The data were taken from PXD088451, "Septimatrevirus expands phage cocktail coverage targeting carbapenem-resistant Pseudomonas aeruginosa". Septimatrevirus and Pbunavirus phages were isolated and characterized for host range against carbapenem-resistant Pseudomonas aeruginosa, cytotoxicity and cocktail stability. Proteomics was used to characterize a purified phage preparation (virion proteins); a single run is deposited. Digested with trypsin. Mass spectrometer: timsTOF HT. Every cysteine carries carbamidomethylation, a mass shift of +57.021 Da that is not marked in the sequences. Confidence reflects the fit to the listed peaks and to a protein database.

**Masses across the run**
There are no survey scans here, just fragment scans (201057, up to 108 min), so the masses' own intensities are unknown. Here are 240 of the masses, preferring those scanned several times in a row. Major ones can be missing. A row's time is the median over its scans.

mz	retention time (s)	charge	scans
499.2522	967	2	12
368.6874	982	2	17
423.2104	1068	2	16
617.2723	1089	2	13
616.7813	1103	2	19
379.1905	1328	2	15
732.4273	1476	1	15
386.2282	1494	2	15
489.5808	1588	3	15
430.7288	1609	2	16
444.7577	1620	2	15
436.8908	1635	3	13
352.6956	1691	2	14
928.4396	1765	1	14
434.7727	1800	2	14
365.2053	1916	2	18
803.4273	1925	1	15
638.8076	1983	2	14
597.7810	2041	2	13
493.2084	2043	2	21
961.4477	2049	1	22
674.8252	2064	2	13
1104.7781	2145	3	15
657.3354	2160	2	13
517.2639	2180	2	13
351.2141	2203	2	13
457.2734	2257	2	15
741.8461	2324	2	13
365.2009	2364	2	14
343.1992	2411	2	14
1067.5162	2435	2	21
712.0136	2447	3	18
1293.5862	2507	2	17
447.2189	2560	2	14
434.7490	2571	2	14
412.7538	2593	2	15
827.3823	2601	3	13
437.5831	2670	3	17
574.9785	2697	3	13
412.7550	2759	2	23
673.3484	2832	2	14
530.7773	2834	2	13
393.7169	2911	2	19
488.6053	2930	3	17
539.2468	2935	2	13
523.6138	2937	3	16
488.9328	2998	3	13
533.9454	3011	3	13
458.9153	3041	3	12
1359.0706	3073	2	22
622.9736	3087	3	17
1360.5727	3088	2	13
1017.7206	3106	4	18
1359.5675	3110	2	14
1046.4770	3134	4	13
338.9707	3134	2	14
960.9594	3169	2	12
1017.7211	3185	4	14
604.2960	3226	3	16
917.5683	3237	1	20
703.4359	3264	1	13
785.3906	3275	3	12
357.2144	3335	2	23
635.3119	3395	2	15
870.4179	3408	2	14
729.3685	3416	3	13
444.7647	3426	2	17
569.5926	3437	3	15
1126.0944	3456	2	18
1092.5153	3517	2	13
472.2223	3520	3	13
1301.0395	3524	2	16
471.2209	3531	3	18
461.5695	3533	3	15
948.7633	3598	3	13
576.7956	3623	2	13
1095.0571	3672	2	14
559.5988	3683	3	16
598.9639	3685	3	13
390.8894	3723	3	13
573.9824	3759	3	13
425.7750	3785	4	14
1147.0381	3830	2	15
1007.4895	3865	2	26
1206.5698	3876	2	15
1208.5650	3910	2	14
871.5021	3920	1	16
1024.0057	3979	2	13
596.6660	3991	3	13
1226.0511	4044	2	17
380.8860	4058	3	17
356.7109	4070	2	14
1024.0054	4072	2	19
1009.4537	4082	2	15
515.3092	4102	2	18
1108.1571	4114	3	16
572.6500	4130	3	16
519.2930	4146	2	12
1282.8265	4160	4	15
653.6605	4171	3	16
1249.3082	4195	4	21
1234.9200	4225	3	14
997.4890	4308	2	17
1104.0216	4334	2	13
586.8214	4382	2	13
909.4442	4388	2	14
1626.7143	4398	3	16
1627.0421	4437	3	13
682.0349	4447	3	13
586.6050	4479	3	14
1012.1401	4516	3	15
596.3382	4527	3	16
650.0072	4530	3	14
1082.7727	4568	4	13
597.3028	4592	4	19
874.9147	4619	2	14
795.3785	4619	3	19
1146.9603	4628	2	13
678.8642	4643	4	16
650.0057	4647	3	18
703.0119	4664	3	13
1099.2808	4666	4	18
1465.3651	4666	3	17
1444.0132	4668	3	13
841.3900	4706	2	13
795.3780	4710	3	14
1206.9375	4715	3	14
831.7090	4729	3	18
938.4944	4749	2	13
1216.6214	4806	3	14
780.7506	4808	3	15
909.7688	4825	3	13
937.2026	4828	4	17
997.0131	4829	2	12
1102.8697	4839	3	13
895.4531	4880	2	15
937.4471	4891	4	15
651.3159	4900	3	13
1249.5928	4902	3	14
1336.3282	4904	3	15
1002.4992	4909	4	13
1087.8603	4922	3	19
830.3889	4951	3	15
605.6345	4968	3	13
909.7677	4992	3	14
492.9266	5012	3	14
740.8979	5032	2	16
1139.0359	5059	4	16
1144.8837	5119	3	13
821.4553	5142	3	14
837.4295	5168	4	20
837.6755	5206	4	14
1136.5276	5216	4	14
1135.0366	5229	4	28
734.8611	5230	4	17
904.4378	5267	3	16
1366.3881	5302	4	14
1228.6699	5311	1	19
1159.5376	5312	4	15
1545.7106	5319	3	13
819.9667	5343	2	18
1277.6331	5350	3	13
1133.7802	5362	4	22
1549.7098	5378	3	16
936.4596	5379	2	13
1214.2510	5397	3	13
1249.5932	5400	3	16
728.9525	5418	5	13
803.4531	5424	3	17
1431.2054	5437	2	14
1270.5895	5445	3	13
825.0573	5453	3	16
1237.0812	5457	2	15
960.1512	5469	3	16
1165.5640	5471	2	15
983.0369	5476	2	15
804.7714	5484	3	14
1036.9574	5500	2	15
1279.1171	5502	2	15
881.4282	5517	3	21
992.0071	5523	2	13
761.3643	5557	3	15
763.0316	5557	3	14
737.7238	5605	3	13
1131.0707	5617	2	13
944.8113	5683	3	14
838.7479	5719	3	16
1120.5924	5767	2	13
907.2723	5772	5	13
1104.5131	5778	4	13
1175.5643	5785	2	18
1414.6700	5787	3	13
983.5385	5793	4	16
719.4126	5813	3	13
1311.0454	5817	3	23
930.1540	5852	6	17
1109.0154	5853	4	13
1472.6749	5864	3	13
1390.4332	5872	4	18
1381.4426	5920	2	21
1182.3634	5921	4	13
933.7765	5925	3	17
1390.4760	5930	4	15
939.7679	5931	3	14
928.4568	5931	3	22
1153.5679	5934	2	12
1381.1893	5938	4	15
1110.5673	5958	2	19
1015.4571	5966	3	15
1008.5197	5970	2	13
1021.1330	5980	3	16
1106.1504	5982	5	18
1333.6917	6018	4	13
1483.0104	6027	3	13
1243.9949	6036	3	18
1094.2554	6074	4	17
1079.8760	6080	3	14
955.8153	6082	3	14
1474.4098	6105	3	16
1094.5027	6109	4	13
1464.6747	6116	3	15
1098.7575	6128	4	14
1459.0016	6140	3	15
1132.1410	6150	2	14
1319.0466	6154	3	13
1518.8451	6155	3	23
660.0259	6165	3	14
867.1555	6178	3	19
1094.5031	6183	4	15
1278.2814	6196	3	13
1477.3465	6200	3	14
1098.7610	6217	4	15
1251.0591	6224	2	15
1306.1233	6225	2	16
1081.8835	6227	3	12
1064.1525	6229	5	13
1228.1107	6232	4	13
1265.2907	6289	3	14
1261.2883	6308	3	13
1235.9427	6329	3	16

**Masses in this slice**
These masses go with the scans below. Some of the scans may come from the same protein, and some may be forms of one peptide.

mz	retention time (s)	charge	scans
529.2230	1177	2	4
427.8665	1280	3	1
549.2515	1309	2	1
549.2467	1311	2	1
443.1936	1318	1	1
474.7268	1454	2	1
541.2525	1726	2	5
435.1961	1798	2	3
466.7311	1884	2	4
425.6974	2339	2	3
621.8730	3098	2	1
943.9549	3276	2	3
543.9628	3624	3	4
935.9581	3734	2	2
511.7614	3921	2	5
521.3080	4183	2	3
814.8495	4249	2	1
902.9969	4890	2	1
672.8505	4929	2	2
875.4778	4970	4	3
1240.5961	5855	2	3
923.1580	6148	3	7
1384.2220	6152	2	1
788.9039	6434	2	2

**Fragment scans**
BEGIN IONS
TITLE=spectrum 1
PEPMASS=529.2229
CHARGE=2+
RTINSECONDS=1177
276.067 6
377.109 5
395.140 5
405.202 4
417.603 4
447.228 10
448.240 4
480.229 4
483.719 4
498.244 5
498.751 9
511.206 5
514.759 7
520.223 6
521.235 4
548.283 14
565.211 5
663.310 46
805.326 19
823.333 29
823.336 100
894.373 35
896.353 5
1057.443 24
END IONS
Top hit: YACDTTGNR - 99%
Matched peaks: 447.228 is y(4), 548.283 is y(5), 663.310 is y(6), 823.336 is y(7), 894.373 is y(8), 395.140 is b(3), 805.326 is y(7)-18, 520.223 is prec-18(2+), 1057.443 is prec, 276.067 is internal CD

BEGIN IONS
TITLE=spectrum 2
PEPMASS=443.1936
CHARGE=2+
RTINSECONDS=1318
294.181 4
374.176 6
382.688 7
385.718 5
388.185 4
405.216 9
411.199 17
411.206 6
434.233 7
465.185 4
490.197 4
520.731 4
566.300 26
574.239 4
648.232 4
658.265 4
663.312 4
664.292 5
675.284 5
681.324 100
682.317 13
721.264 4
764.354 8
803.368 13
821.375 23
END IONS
Top hit: GM(ox)DGSQFK - 90%
Matched peaks: 294.181 is y(2), 566.300 is y(5), 681.324 is y(6), 405.216 is y(3)-17, 663.312 is y(6)-18, 664.292 is y(6)-17, 764.354 is y(7)-64, 721.264 is b(7)-18

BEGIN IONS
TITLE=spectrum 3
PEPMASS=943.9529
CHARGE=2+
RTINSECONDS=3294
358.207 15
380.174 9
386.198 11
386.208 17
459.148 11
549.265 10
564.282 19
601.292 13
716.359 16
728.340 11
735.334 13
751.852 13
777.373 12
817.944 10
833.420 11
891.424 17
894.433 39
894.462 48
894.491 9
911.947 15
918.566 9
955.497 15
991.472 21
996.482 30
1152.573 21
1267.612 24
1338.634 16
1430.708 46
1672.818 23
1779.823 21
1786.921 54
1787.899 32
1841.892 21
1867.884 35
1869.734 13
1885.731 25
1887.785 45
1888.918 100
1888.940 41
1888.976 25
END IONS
Top hit: NTGLYAN(deam)GVTPAYGNVM(ox)K - 90%
Matched peaks: 564.282 is y(5), 996.482 is y(9), 1152.573 is y(11), 1267.612 is y(12), 1338.634 is y(13), 386.208 is b(4), 549.265 is b(5), 735.334 is b(7), 891.424 is b(9), 358.207 is a(4)

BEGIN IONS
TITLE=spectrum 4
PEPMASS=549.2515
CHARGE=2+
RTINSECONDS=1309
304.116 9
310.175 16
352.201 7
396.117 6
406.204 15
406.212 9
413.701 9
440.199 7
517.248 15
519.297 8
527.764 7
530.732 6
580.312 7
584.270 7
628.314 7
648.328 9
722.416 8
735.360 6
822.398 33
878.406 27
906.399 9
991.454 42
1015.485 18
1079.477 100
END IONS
Top hit: QM(ox)SSELGSSR - 99%
Matched peaks: 406.204 is y(4), 519.297 is y(5), 648.328 is y(6), 735.360 is y(7), 822.398 is y(8), 517.248 is prec-64(2+)

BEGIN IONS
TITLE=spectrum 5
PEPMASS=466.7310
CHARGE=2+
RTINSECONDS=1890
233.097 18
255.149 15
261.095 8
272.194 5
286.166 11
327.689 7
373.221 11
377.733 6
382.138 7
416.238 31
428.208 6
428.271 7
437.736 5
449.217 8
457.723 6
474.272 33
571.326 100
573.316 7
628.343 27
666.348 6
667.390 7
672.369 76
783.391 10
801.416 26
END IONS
Top hit: METPTTPR - 99%
Matched peaks: 373.221 is y(3), 474.272 is y(4), 571.326 is y(5), 286.166 is y(5)(2+), 672.369 is y(6), 801.416 is y(7), 261.095 is b(2), 255.149 is y(2)-17, 327.689 is y(6)-18(2+), 233.097 is a(2), 457.723 is prec-18(2+)

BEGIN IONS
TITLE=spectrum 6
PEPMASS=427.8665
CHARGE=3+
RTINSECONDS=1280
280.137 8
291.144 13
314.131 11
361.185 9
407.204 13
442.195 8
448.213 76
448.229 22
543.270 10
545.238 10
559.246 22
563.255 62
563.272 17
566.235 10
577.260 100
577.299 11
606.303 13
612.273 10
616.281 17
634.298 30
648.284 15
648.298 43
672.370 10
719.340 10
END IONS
Top hit: HAAPADAAESEGR - 99%
Matched peaks: 361.185 is y(3), 448.213 is y(4), 577.260 is y(5), 648.298 is y(6), 719.340 is y(7), 280.137 is b(3), 448.229 is b(5), 563.255 is b(6), 634.298 is b(7), 559.246 is y(5)-18, 545.238 is b(6)-18, 616.281 is b(7)-18, 606.303 is a(7)

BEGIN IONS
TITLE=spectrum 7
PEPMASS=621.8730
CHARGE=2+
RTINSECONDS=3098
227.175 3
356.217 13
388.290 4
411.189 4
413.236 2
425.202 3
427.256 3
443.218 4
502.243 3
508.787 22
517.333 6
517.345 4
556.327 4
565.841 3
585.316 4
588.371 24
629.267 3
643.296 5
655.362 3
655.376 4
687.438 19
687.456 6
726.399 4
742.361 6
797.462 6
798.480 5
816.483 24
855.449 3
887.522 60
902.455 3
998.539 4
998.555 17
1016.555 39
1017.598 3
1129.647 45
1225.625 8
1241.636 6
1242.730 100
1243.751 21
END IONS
Top hit: ILEAEVAELKK - 99%
Matched peaks: 388.290 is y(3), 517.333 is y(4), 588.371 is y(5), 687.438 is y(6), 816.483 is y(7), 887.522 is y(8), 1016.555 is y(9), 508.787 is y(9)(2+), 1129.647 is y(10), 227.175 is b(2), 356.217 is b(3), 427.256 is b(4), 655.362 is b(6), 726.399 is b(7), 855.449 is b(8), 798.480 is y(7)-18, 998.555 is y(9)-18, 556.327 is y(10)-18(2+), 1242.730 is prec, 413.236 is internal VAEL

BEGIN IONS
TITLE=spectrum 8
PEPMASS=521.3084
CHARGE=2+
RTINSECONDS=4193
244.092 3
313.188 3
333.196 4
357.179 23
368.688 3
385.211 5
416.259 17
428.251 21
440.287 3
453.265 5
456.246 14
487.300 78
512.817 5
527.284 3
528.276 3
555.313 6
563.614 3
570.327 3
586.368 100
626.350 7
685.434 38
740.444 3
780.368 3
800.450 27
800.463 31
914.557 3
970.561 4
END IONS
Top hit: AGLDVVAALGR - 99%
Matched peaks: 416.259 is y(4), 487.300 is y(5), 586.368 is y(6), 685.434 is y(7), 800.463 is y(8), 970.561 is y(10), 357.179 is b(4), 456.246 is b(5), 555.313 is b(6), 626.350 is b(7), 428.251 is a(5), 313.188 is internal AALG, 385.211 is internal GLDV

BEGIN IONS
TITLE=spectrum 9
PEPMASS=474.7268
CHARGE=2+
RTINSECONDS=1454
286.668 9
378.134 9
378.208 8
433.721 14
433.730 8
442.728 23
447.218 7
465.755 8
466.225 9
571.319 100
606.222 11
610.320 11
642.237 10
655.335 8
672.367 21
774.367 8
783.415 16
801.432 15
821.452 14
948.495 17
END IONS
Top hit: M(ox)ETPTTPR - 90%
Matched peaks: 571.319 is y(5), 672.367 is y(6), 378.134 is b(3), 655.335 is y(6)-17, 442.728 is prec-64(2+)

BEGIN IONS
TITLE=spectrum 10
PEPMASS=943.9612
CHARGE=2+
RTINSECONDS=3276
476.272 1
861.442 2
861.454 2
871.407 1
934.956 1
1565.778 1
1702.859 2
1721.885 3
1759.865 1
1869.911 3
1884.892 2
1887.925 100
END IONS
Top hit: none found

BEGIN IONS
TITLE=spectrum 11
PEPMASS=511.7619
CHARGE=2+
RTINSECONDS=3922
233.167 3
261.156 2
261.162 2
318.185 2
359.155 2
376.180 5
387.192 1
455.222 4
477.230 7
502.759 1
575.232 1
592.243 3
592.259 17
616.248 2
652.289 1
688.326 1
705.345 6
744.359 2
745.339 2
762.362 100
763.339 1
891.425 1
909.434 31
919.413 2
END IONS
Top hit: FLDTDIGEI - 90%
Matched peaks: 261.162 is b(2), 376.180 is b(3), 477.230 is b(4), 592.259 is b(5), 705.345 is b(6), 762.362 is b(7), 891.425 is b(8), 744.359 is b(7)-18, 233.167 is a(2), 502.759 is prec-18(2+)

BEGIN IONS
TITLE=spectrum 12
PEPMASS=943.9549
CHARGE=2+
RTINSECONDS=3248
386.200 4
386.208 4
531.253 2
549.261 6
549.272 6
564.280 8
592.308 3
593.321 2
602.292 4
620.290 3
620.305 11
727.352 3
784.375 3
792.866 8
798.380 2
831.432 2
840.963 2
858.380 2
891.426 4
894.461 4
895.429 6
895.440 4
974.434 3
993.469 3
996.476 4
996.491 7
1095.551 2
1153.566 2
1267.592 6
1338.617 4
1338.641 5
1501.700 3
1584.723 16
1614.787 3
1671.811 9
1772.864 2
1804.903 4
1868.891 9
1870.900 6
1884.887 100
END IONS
Same precursor as scan 3. Recurring here: scan 3's b(4), b(5), b(9), y(5), y(9), y(12) and y(13).
Top hit: NTGLYAN(deam)GVTPAYGNVM(ox)K - 75%
Matched peaks: 564.280 is y(5), 727.352 is y(6), 798.380 is y(7), 895.429 is y(8), 996.476 is y(9), 1095.551 is y(10), 1267.592 is y(12), 1338.641 is y(13), 1501.700 is y(14), 1614.787 is y(15), 1671.811 is y(16), 1772.864 is y(17), 386.200 is b(4), 549.272 is b(5), 620.305 is b(6), 891.426 is b(9), 831.432 is y(8)-64, 531.253 is b(5)-18, 602.292 is b(6)-18, 592.308 is a(6)

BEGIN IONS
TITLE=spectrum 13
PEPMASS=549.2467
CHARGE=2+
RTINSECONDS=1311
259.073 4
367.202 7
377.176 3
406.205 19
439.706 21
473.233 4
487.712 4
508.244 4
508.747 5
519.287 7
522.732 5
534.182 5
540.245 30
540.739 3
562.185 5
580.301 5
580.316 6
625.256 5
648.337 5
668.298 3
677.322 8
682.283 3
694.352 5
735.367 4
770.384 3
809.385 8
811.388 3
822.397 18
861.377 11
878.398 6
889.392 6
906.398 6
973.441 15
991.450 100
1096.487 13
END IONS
The same precursor as scan 4 and at about the same time. The peaks in common include that scan's y(4), y(5), y(6), y(7) and y(8).
Top hit: QM(ox)SSELGSSR - 99%
Matched peaks: 406.205 is y(4), 519.287 is y(5), 648.337 is y(6), 735.367 is y(7), 822.397 is y(8), 259.073 is b(2)-17, 562.185 is b(5)-17, 540.245 is prec-18(2+), 540.739 is prec-17(2+)

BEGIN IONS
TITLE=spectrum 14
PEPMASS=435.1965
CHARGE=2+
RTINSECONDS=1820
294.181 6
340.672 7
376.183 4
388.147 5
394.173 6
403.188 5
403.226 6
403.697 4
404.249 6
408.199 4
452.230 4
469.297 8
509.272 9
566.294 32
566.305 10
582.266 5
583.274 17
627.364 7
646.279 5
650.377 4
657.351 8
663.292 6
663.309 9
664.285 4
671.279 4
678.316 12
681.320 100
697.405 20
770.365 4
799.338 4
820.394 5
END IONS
Relative to scan 2, the neutral mass is about 15.99 Da lighter. Shared peaks include that scan's y(2), y(5) and y(6).
Top hit: GMDGSQFK - 99%
Matched peaks: 294.181 is y(2), 509.272 is y(4), 566.294 is y(5), 681.320 is y(6), 663.309 is y(6)-18, 664.285 is y(6)-17, 388.147 is internal DGSQ

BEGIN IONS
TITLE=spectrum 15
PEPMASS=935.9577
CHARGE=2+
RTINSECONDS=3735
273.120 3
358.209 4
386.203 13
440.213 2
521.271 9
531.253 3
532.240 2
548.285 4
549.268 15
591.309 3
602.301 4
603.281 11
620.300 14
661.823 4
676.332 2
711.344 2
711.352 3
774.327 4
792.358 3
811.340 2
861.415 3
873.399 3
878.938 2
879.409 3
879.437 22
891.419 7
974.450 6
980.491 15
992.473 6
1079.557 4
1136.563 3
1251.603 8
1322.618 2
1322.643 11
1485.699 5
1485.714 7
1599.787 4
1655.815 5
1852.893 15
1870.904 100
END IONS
Against scan 3, this peptide measures about 15.99 Da lighter. The peaks in common include that scan's b(4), b(5) and b(9). Shifted by that mass: scan 3's y(5) to 548.285, y(9) to 980.491, y(11) to 1136.563, y(12) to 1251.603, y(13) to 1322.643.
Top hit: NTGLYAN(deam)GVTPAYGNVMK - 98%
Matched peaks: 548.285 is y(5), 711.352 is y(6), 879.437 is y(8), 980.491 is y(9), 1079.557 is y(10), 1136.563 is y(11), 1251.603 is y(12), 1322.643 is y(13), 661.823 is y(13)(2+), 1485.699 is y(14), 1655.815 is y(16), 878.938 is y(17)(2+), 273.120 is b(3), 386.203 is b(4), 549.268 is b(5), 620.300 is b(6), 792.358 is b(8), 891.419 is b(9), 992.473 is b(10), 531.253 is b(5)-18, 532.240 is b(5)-17, 602.301 is b(6)-18, 603.281 is b(6)-17, 774.327 is b(8)-18, 873.399 is b(9)-18, 974.450 is b(10)-18, 358.209 is a(4), 521.271 is a(5), 1870.904 is prec

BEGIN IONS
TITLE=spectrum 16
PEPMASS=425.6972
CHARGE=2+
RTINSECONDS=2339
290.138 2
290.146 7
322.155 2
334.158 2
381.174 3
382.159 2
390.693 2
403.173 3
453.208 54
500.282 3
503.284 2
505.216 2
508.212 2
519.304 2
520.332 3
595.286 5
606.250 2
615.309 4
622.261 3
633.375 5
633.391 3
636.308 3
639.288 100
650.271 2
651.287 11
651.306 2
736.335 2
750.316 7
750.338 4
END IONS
Top hit: no confident match

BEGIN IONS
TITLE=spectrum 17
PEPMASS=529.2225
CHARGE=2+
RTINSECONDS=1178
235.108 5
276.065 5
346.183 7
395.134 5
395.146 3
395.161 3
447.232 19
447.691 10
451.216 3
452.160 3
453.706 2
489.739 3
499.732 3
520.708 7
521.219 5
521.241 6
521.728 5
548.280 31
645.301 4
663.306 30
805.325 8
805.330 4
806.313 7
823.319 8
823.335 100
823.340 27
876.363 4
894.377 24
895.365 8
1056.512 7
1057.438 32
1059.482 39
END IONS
The same precursor as scan 1 and at about the same time. The peaks in common include scan 1's b(3), y(4), y(5), y(6), y(7) and y(8).
Top hit: YACDTTGNR - 99%
Matched peaks: 346.183 is y(3), 447.232 is y(4), 548.280 is y(5), 663.306 is y(6), 823.335 is y(7), 894.377 is y(8), 447.691 is y(8)(2+), 235.108 is b(2), 395.134 is b(3), 645.301 is y(6)-18, 805.325 is y(7)-18, 806.313 is y(7)-17, 876.363 is y(8)-18, 520.708 is prec-17(2+), 1057.438 is prec, 276.065 is internal CD

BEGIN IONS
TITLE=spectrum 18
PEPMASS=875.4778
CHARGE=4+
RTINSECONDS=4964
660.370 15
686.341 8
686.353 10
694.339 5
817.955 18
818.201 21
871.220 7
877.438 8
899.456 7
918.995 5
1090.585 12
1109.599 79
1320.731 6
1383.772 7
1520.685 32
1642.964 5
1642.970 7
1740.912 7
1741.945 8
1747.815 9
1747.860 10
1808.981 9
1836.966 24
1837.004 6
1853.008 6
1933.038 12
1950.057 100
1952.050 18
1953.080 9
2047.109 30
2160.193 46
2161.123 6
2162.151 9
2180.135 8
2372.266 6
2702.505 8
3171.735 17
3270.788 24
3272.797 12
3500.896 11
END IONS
Top hit: ETPPMQLPEGVHSKPLDPLLPIPLNVATTHEK - 60%
Matched peaks: 686.341 is y(6), 899.456 is y(8), 1109.599 is y(10), 660.370 is y(12)(2+), 1642.964 is y(15), 2702.505 is y(25), 3171.735 is y(29), 817.955 is y(30)(4+), 2180.135 is b(20), 1090.585 is b(20)(2+), 2162.151 is b(20)-18, 2372.266 is b(22)-18, 871.220 is prec-17(4+), 818.201 is y(30)(4+) 13C

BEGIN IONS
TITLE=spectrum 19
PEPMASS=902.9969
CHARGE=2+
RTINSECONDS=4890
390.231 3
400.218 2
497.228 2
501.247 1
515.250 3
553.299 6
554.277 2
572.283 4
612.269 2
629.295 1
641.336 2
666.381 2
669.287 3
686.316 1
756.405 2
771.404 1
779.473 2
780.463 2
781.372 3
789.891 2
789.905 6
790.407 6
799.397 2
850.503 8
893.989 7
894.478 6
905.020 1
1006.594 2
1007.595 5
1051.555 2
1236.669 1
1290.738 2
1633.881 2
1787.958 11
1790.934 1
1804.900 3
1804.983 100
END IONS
Top hit: LGGTADNGLGVALLYSGVK - 99%
Matched peaks: 390.231 is y(4), 553.299 is y(5), 666.381 is y(6), 779.473 is y(7), 850.503 is y(8), 1006.594 is y(10), 1290.738 is y(13), 400.218 is b(5), 515.250 is b(6), 629.295 is b(7), 686.316 is b(8), 799.397 is b(9), 497.228 is b(6)-18, 612.269 is b(7)-17, 669.287 is b(8)-17, 781.372 is b(9)-18, 771.404 is a(9), 893.989 is prec-18(2+), 894.478 is prec-17(2+), 1804.983 is prec

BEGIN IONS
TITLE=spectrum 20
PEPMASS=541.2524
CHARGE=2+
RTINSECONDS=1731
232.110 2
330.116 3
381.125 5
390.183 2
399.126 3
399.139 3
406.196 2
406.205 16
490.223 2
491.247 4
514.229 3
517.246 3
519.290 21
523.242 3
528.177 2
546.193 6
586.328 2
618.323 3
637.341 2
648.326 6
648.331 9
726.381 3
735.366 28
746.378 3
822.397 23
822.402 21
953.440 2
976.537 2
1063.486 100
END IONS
Relative to scan 13, this peptide measures about 15.99 Da lighter. The peaks in common include scan 13's y(4), y(5), y(6), y(7) and y(8).
Top hit: QMSSELGSSR - 99%
Matched peaks: 406.205 is y(4), 519.290 is y(5), 648.331 is y(6), 735.366 is y(7), 822.397 is y(8), 953.440 is y(9), 330.116 is b(3)-17, 546.193 is b(5)-17, 232.110 is a(2)

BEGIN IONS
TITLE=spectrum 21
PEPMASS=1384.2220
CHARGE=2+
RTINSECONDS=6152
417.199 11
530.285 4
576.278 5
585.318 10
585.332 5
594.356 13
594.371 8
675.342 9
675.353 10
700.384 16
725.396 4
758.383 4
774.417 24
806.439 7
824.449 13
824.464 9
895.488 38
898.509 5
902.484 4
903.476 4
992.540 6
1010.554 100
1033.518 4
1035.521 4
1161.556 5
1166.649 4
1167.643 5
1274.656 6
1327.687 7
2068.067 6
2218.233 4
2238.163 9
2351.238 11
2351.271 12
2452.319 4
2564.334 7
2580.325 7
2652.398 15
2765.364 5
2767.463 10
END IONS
Top hit: AVNYGAVVGAMGALQQAGVPNVGLITEAP - 99%
Matched peaks: 417.199 is y(4), 530.285 is y(5), 700.384 is y(7), 1010.554 is y(10), 1166.649 is y(12), 576.278 is b(6), 675.342 is b(7), 774.417 is b(8), 902.484 is b(10), 1033.518 is b(11), 1161.556 is b(13), 1274.656 is b(14), 2068.067 is b(22), 2238.163 is b(24), 2351.238 is b(25), 2452.319 is b(26), 2652.398 is b(28), 895.488 is y(9)-18, 992.540 is y(10)-18, 2580.325 is y(27)-17, 2564.334 is b(27)-17, 2767.463 is prec, 1167.643 is y(12) 13C

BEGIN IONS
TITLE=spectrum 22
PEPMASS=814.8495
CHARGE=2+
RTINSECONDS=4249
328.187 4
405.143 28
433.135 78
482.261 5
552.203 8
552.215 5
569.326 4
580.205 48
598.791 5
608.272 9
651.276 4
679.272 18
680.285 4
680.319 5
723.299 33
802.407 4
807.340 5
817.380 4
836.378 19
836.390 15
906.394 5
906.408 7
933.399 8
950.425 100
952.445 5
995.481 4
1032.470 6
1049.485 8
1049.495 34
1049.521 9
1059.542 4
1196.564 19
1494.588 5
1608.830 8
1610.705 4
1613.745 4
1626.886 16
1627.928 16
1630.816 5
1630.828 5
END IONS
Top hit: DN(-nh3)GYFVNLDCATEK - 70%
Matched peaks: 608.272 is y(5), 723.299 is y(6), 836.378 is y(7), 950.425 is y(8), 1049.495 is y(9), 1196.564 is y(10), 598.791 is y(10)(2+), 680.319 is y(11)(2+), 433.135 is b(4), 580.205 is b(5), 679.272 is b(6), 906.394 is b(8), 933.399 is y(8)-17, 1032.470 is y(9)-17, 405.143 is a(4), 651.276 is a(6)

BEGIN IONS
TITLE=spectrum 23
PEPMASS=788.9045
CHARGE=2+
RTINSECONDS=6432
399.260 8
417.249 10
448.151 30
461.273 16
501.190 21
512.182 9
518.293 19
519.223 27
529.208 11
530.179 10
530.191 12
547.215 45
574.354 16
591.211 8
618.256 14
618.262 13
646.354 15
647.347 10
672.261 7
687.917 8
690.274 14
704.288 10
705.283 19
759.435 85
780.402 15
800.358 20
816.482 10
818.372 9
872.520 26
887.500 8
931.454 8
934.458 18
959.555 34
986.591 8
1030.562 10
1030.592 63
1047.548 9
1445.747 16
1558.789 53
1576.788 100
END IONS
Top hit: IFGSLQLQENWNK - 35%
Matched peaks: 818.372 is y(6), 931.454 is y(7), 518.293 is b(5), 646.354 is b(6), 759.435 is b(7), 887.500 is b(8), 800.358 is y(6)-18, 780.402 is prec-17(2+)

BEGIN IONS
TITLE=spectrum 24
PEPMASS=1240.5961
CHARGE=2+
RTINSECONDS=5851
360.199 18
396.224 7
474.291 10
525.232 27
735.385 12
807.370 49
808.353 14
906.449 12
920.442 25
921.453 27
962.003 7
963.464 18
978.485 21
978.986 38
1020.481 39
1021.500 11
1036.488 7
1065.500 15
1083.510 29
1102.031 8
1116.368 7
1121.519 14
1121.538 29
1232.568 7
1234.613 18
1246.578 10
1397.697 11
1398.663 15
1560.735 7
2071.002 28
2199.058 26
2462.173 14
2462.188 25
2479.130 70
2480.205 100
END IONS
Top hit: (pyro)-QGLGADPNALYYITGGGNDFLQGR - 99%
Matched peaks: 360.199 is y(3), 735.385 is y(6), 906.449 is y(8), 963.464 is y(9), 1020.481 is y(10), 1121.538 is y(11), 1234.613 is y(12), 1397.697 is y(13), 1560.735 is y(14), 978.485 is y(18)(2+), 2071.002 is y(19), 2199.058 is y(21), 525.232 is b(6), 807.370 is b(9), 920.442 is b(10), 1083.510 is b(11), 1246.578 is b(12), 921.453 is y(17)-17(2+), 1065.500 is b(11)-18, 2480.205 is prec, 396.224 is internal PNAL, 978.986 is y(18)(2+) 13C

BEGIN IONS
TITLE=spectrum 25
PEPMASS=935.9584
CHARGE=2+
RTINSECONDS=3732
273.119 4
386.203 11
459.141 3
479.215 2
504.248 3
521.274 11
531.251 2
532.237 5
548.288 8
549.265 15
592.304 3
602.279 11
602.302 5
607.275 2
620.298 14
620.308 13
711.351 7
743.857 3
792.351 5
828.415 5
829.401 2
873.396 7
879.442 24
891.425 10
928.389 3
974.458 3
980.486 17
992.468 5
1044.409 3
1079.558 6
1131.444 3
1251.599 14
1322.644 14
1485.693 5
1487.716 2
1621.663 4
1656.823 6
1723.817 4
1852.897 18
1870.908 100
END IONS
The same precursor as scan 15 and at about the same time. The peaks in common include scan 15's y(5), y(6), y(8), y(9), y(10), y(12), y(13) and y(14).
Top hit: NTGLYAN(deam)GVTPAYGNVMK - 90%
Matched peaks: 548.288 is y(5), 711.351 is y(6), 879.442 is y(8), 980.486 is y(9), 1079.558 is y(10), 1251.599 is y(12), 1322.644 is y(13), 1485.693 is y(14), 828.415 is y(16)(2+), 273.119 is b(3), 386.203 is b(4), 549.265 is b(5), 620.308 is b(6), 792.351 is b(8), 891.425 is b(9), 992.468 is b(10), 531.251 is b(5)-18, 532.237 is b(5)-17, 602.302 is b(6)-18, 974.458 is b(10)-18, 521.274 is a(5), 1870.908 is prec

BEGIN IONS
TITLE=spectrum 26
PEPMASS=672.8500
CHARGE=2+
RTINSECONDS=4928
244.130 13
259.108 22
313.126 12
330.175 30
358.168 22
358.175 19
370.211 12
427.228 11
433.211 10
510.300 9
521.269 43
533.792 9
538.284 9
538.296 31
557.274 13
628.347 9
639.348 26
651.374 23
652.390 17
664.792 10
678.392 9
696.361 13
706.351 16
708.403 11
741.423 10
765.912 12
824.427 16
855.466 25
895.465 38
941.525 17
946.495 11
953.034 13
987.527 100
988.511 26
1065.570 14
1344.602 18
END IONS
Top hit: NSGVPALGQALGFN - 99%
Matched peaks: 521.269 is y(5), 706.351 is y(7), 987.527 is y(10), 259.108 is b(3), 358.175 is b(4), 639.348 is b(7), 696.361 is b(8), 824.427 is b(9), 895.465 is b(10), 1065.570 is b(12), 433.211 is y(4)-17, 330.175 is a(4), 244.130 is internal SGV, 370.211 is internal ALGQ, 538.296 is internal PALGQA

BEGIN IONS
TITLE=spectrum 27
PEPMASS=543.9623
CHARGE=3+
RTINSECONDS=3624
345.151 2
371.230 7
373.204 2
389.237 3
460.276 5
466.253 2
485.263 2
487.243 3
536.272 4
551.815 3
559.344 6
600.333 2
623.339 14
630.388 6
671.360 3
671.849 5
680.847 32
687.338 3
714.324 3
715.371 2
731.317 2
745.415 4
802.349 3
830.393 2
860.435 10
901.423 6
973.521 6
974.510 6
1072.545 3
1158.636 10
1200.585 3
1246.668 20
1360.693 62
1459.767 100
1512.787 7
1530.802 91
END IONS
Top hit: VAVDSGKLDDAVAELK - 99%
Matched peaks: 389.237 is y(3), 460.276 is y(4), 559.344 is y(5), 630.388 is y(6), 745.415 is y(7), 373.204 is y(7)(2+), 860.435 is y(8), 973.521 is y(9), 1158.636 is y(11), 623.339 is y(12)(2+), 1360.693 is y(13), 680.847 is y(13)(2+), 1459.767 is y(14), 1530.802 is y(15), 536.272 is b(11)(2+), 371.230 is y(3)-18, 671.849 is y(13)-18(2+), 1512.787 is y(15)-18

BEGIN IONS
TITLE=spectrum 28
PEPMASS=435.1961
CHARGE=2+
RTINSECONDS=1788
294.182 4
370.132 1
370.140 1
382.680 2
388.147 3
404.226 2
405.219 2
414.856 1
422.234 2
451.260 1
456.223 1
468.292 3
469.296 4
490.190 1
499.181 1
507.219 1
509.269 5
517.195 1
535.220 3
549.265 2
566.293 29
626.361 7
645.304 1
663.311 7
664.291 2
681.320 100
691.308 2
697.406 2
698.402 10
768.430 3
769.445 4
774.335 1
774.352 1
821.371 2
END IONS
Same precursor as scan 14. Recurring here: that scan's y(2), y(4), y(5) and y(6).
Top hit: GMDGSQFK - 99%
Matched peaks: 294.182 is y(2), 422.234 is y(3), 509.269 is y(4), 566.293 is y(5), 681.320 is y(6), 404.226 is y(3)-18, 405.219 is y(3)-17, 549.265 is y(5)-17, 663.311 is y(6)-18, 664.291 is y(6)-17, 388.147 is internal DGSQ

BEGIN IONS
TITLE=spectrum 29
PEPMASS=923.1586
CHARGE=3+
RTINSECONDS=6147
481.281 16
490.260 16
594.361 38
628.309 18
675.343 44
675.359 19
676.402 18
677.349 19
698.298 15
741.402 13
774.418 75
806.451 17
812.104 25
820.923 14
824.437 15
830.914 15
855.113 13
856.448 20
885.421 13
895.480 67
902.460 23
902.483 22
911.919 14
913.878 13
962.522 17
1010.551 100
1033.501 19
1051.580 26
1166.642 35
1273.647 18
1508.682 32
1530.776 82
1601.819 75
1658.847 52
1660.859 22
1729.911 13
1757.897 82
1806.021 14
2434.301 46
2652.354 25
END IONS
Same neutral mass as scan 21, in a different charge state and at about the same time. Shared peaks include scan 21's b(7), b(8), b(10), b(11), b(28), y(10) and y(12).
Top hit: AVNYGAVVGAMGALQQAGVPNVGLITEAP - 90%
Matched peaks: 1010.551 is y(10), 1166.642 is y(12), 675.343 is b(7), 774.418 is b(8), 902.483 is b(10), 1033.501 is b(11), 1530.776 is b(16), 1601.819 is b(17), 1658.847 is b(18), 1757.897 is b(19), 2652.354 is b(28), 895.480 is y(9)-18, 1660.859 is y(17)-17, 2434.301 is b(26)-18, 1729.911 is a(19), 594.361 is internal PNVGLI

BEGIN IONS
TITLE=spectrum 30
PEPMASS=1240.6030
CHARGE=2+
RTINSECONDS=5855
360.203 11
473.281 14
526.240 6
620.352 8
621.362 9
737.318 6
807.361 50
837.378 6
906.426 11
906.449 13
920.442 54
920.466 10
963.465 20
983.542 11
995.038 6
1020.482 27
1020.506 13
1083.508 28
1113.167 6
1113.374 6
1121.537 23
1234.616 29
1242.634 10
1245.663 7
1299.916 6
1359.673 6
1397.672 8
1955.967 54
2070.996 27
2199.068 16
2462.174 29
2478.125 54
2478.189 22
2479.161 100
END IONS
Same precursor as scan 24 and at about the same time. Shared peaks include scan 24's y(8), y(9), y(10), y(11), y(12), y(13), y(19) and y(21).
Top hit: (pyro)-QGLGADPNALYYITGGGNDFLQGR - 99%
Matched peaks: 360.203 is y(3), 473.281 is y(4), 620.352 is y(5), 906.449 is y(8), 963.465 is y(9), 1020.482 is y(10), 1121.537 is y(11), 1234.616 is y(12), 1397.672 is y(13), 1955.967 is y(18), 2070.996 is y(19), 2199.068 is y(21), 807.361 is b(9), 920.442 is b(10), 1083.508 is b(11), 1359.673 is b(13)

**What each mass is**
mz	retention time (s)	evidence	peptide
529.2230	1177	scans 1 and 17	YACDTTGNR
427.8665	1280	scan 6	HAAPADAAESEGR
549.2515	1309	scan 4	QM(ox)SSELGSSR
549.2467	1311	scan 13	QM(ox)SSELGSSR
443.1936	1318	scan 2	GM(ox)DGSQFK
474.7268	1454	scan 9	M(ox)ETPTTPR
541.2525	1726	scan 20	QMSSELGSSR
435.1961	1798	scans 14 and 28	GMDGSQFK
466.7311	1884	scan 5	METPTTPR
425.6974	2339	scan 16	unknown
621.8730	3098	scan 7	ILEAEVAELKK
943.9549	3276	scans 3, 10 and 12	NTGLYAN(deam)GVTPAYGNVM(ox)K
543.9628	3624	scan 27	VAVDSGKLDDAVAELK
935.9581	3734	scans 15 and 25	NTGLYAN(deam)GVTPAYGNVMK
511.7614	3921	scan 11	FLDTDIGEI
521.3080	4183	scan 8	AGLDVVAALGR
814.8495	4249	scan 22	DN(-nh3)GYFVNLDCATEK (uncertain)
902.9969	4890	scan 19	LGGTADNGLGVALLYSGVK
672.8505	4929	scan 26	NSGVPALGQALGFN
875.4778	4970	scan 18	ETPPMQLPEGVHSKPLDPLLPIPLNVATTHEK (uncertain)
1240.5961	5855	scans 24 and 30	(pyro)-QGLGADPNALYYITGGGNDFLQGR
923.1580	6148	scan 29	AVNYGAVVGAMGALQQAGVPNVGLITEAP
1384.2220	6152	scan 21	AVNYGAVVGAMGALQQAGVPNVGLITEAP
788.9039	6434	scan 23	IFGSLQLQENWNK (only a guess)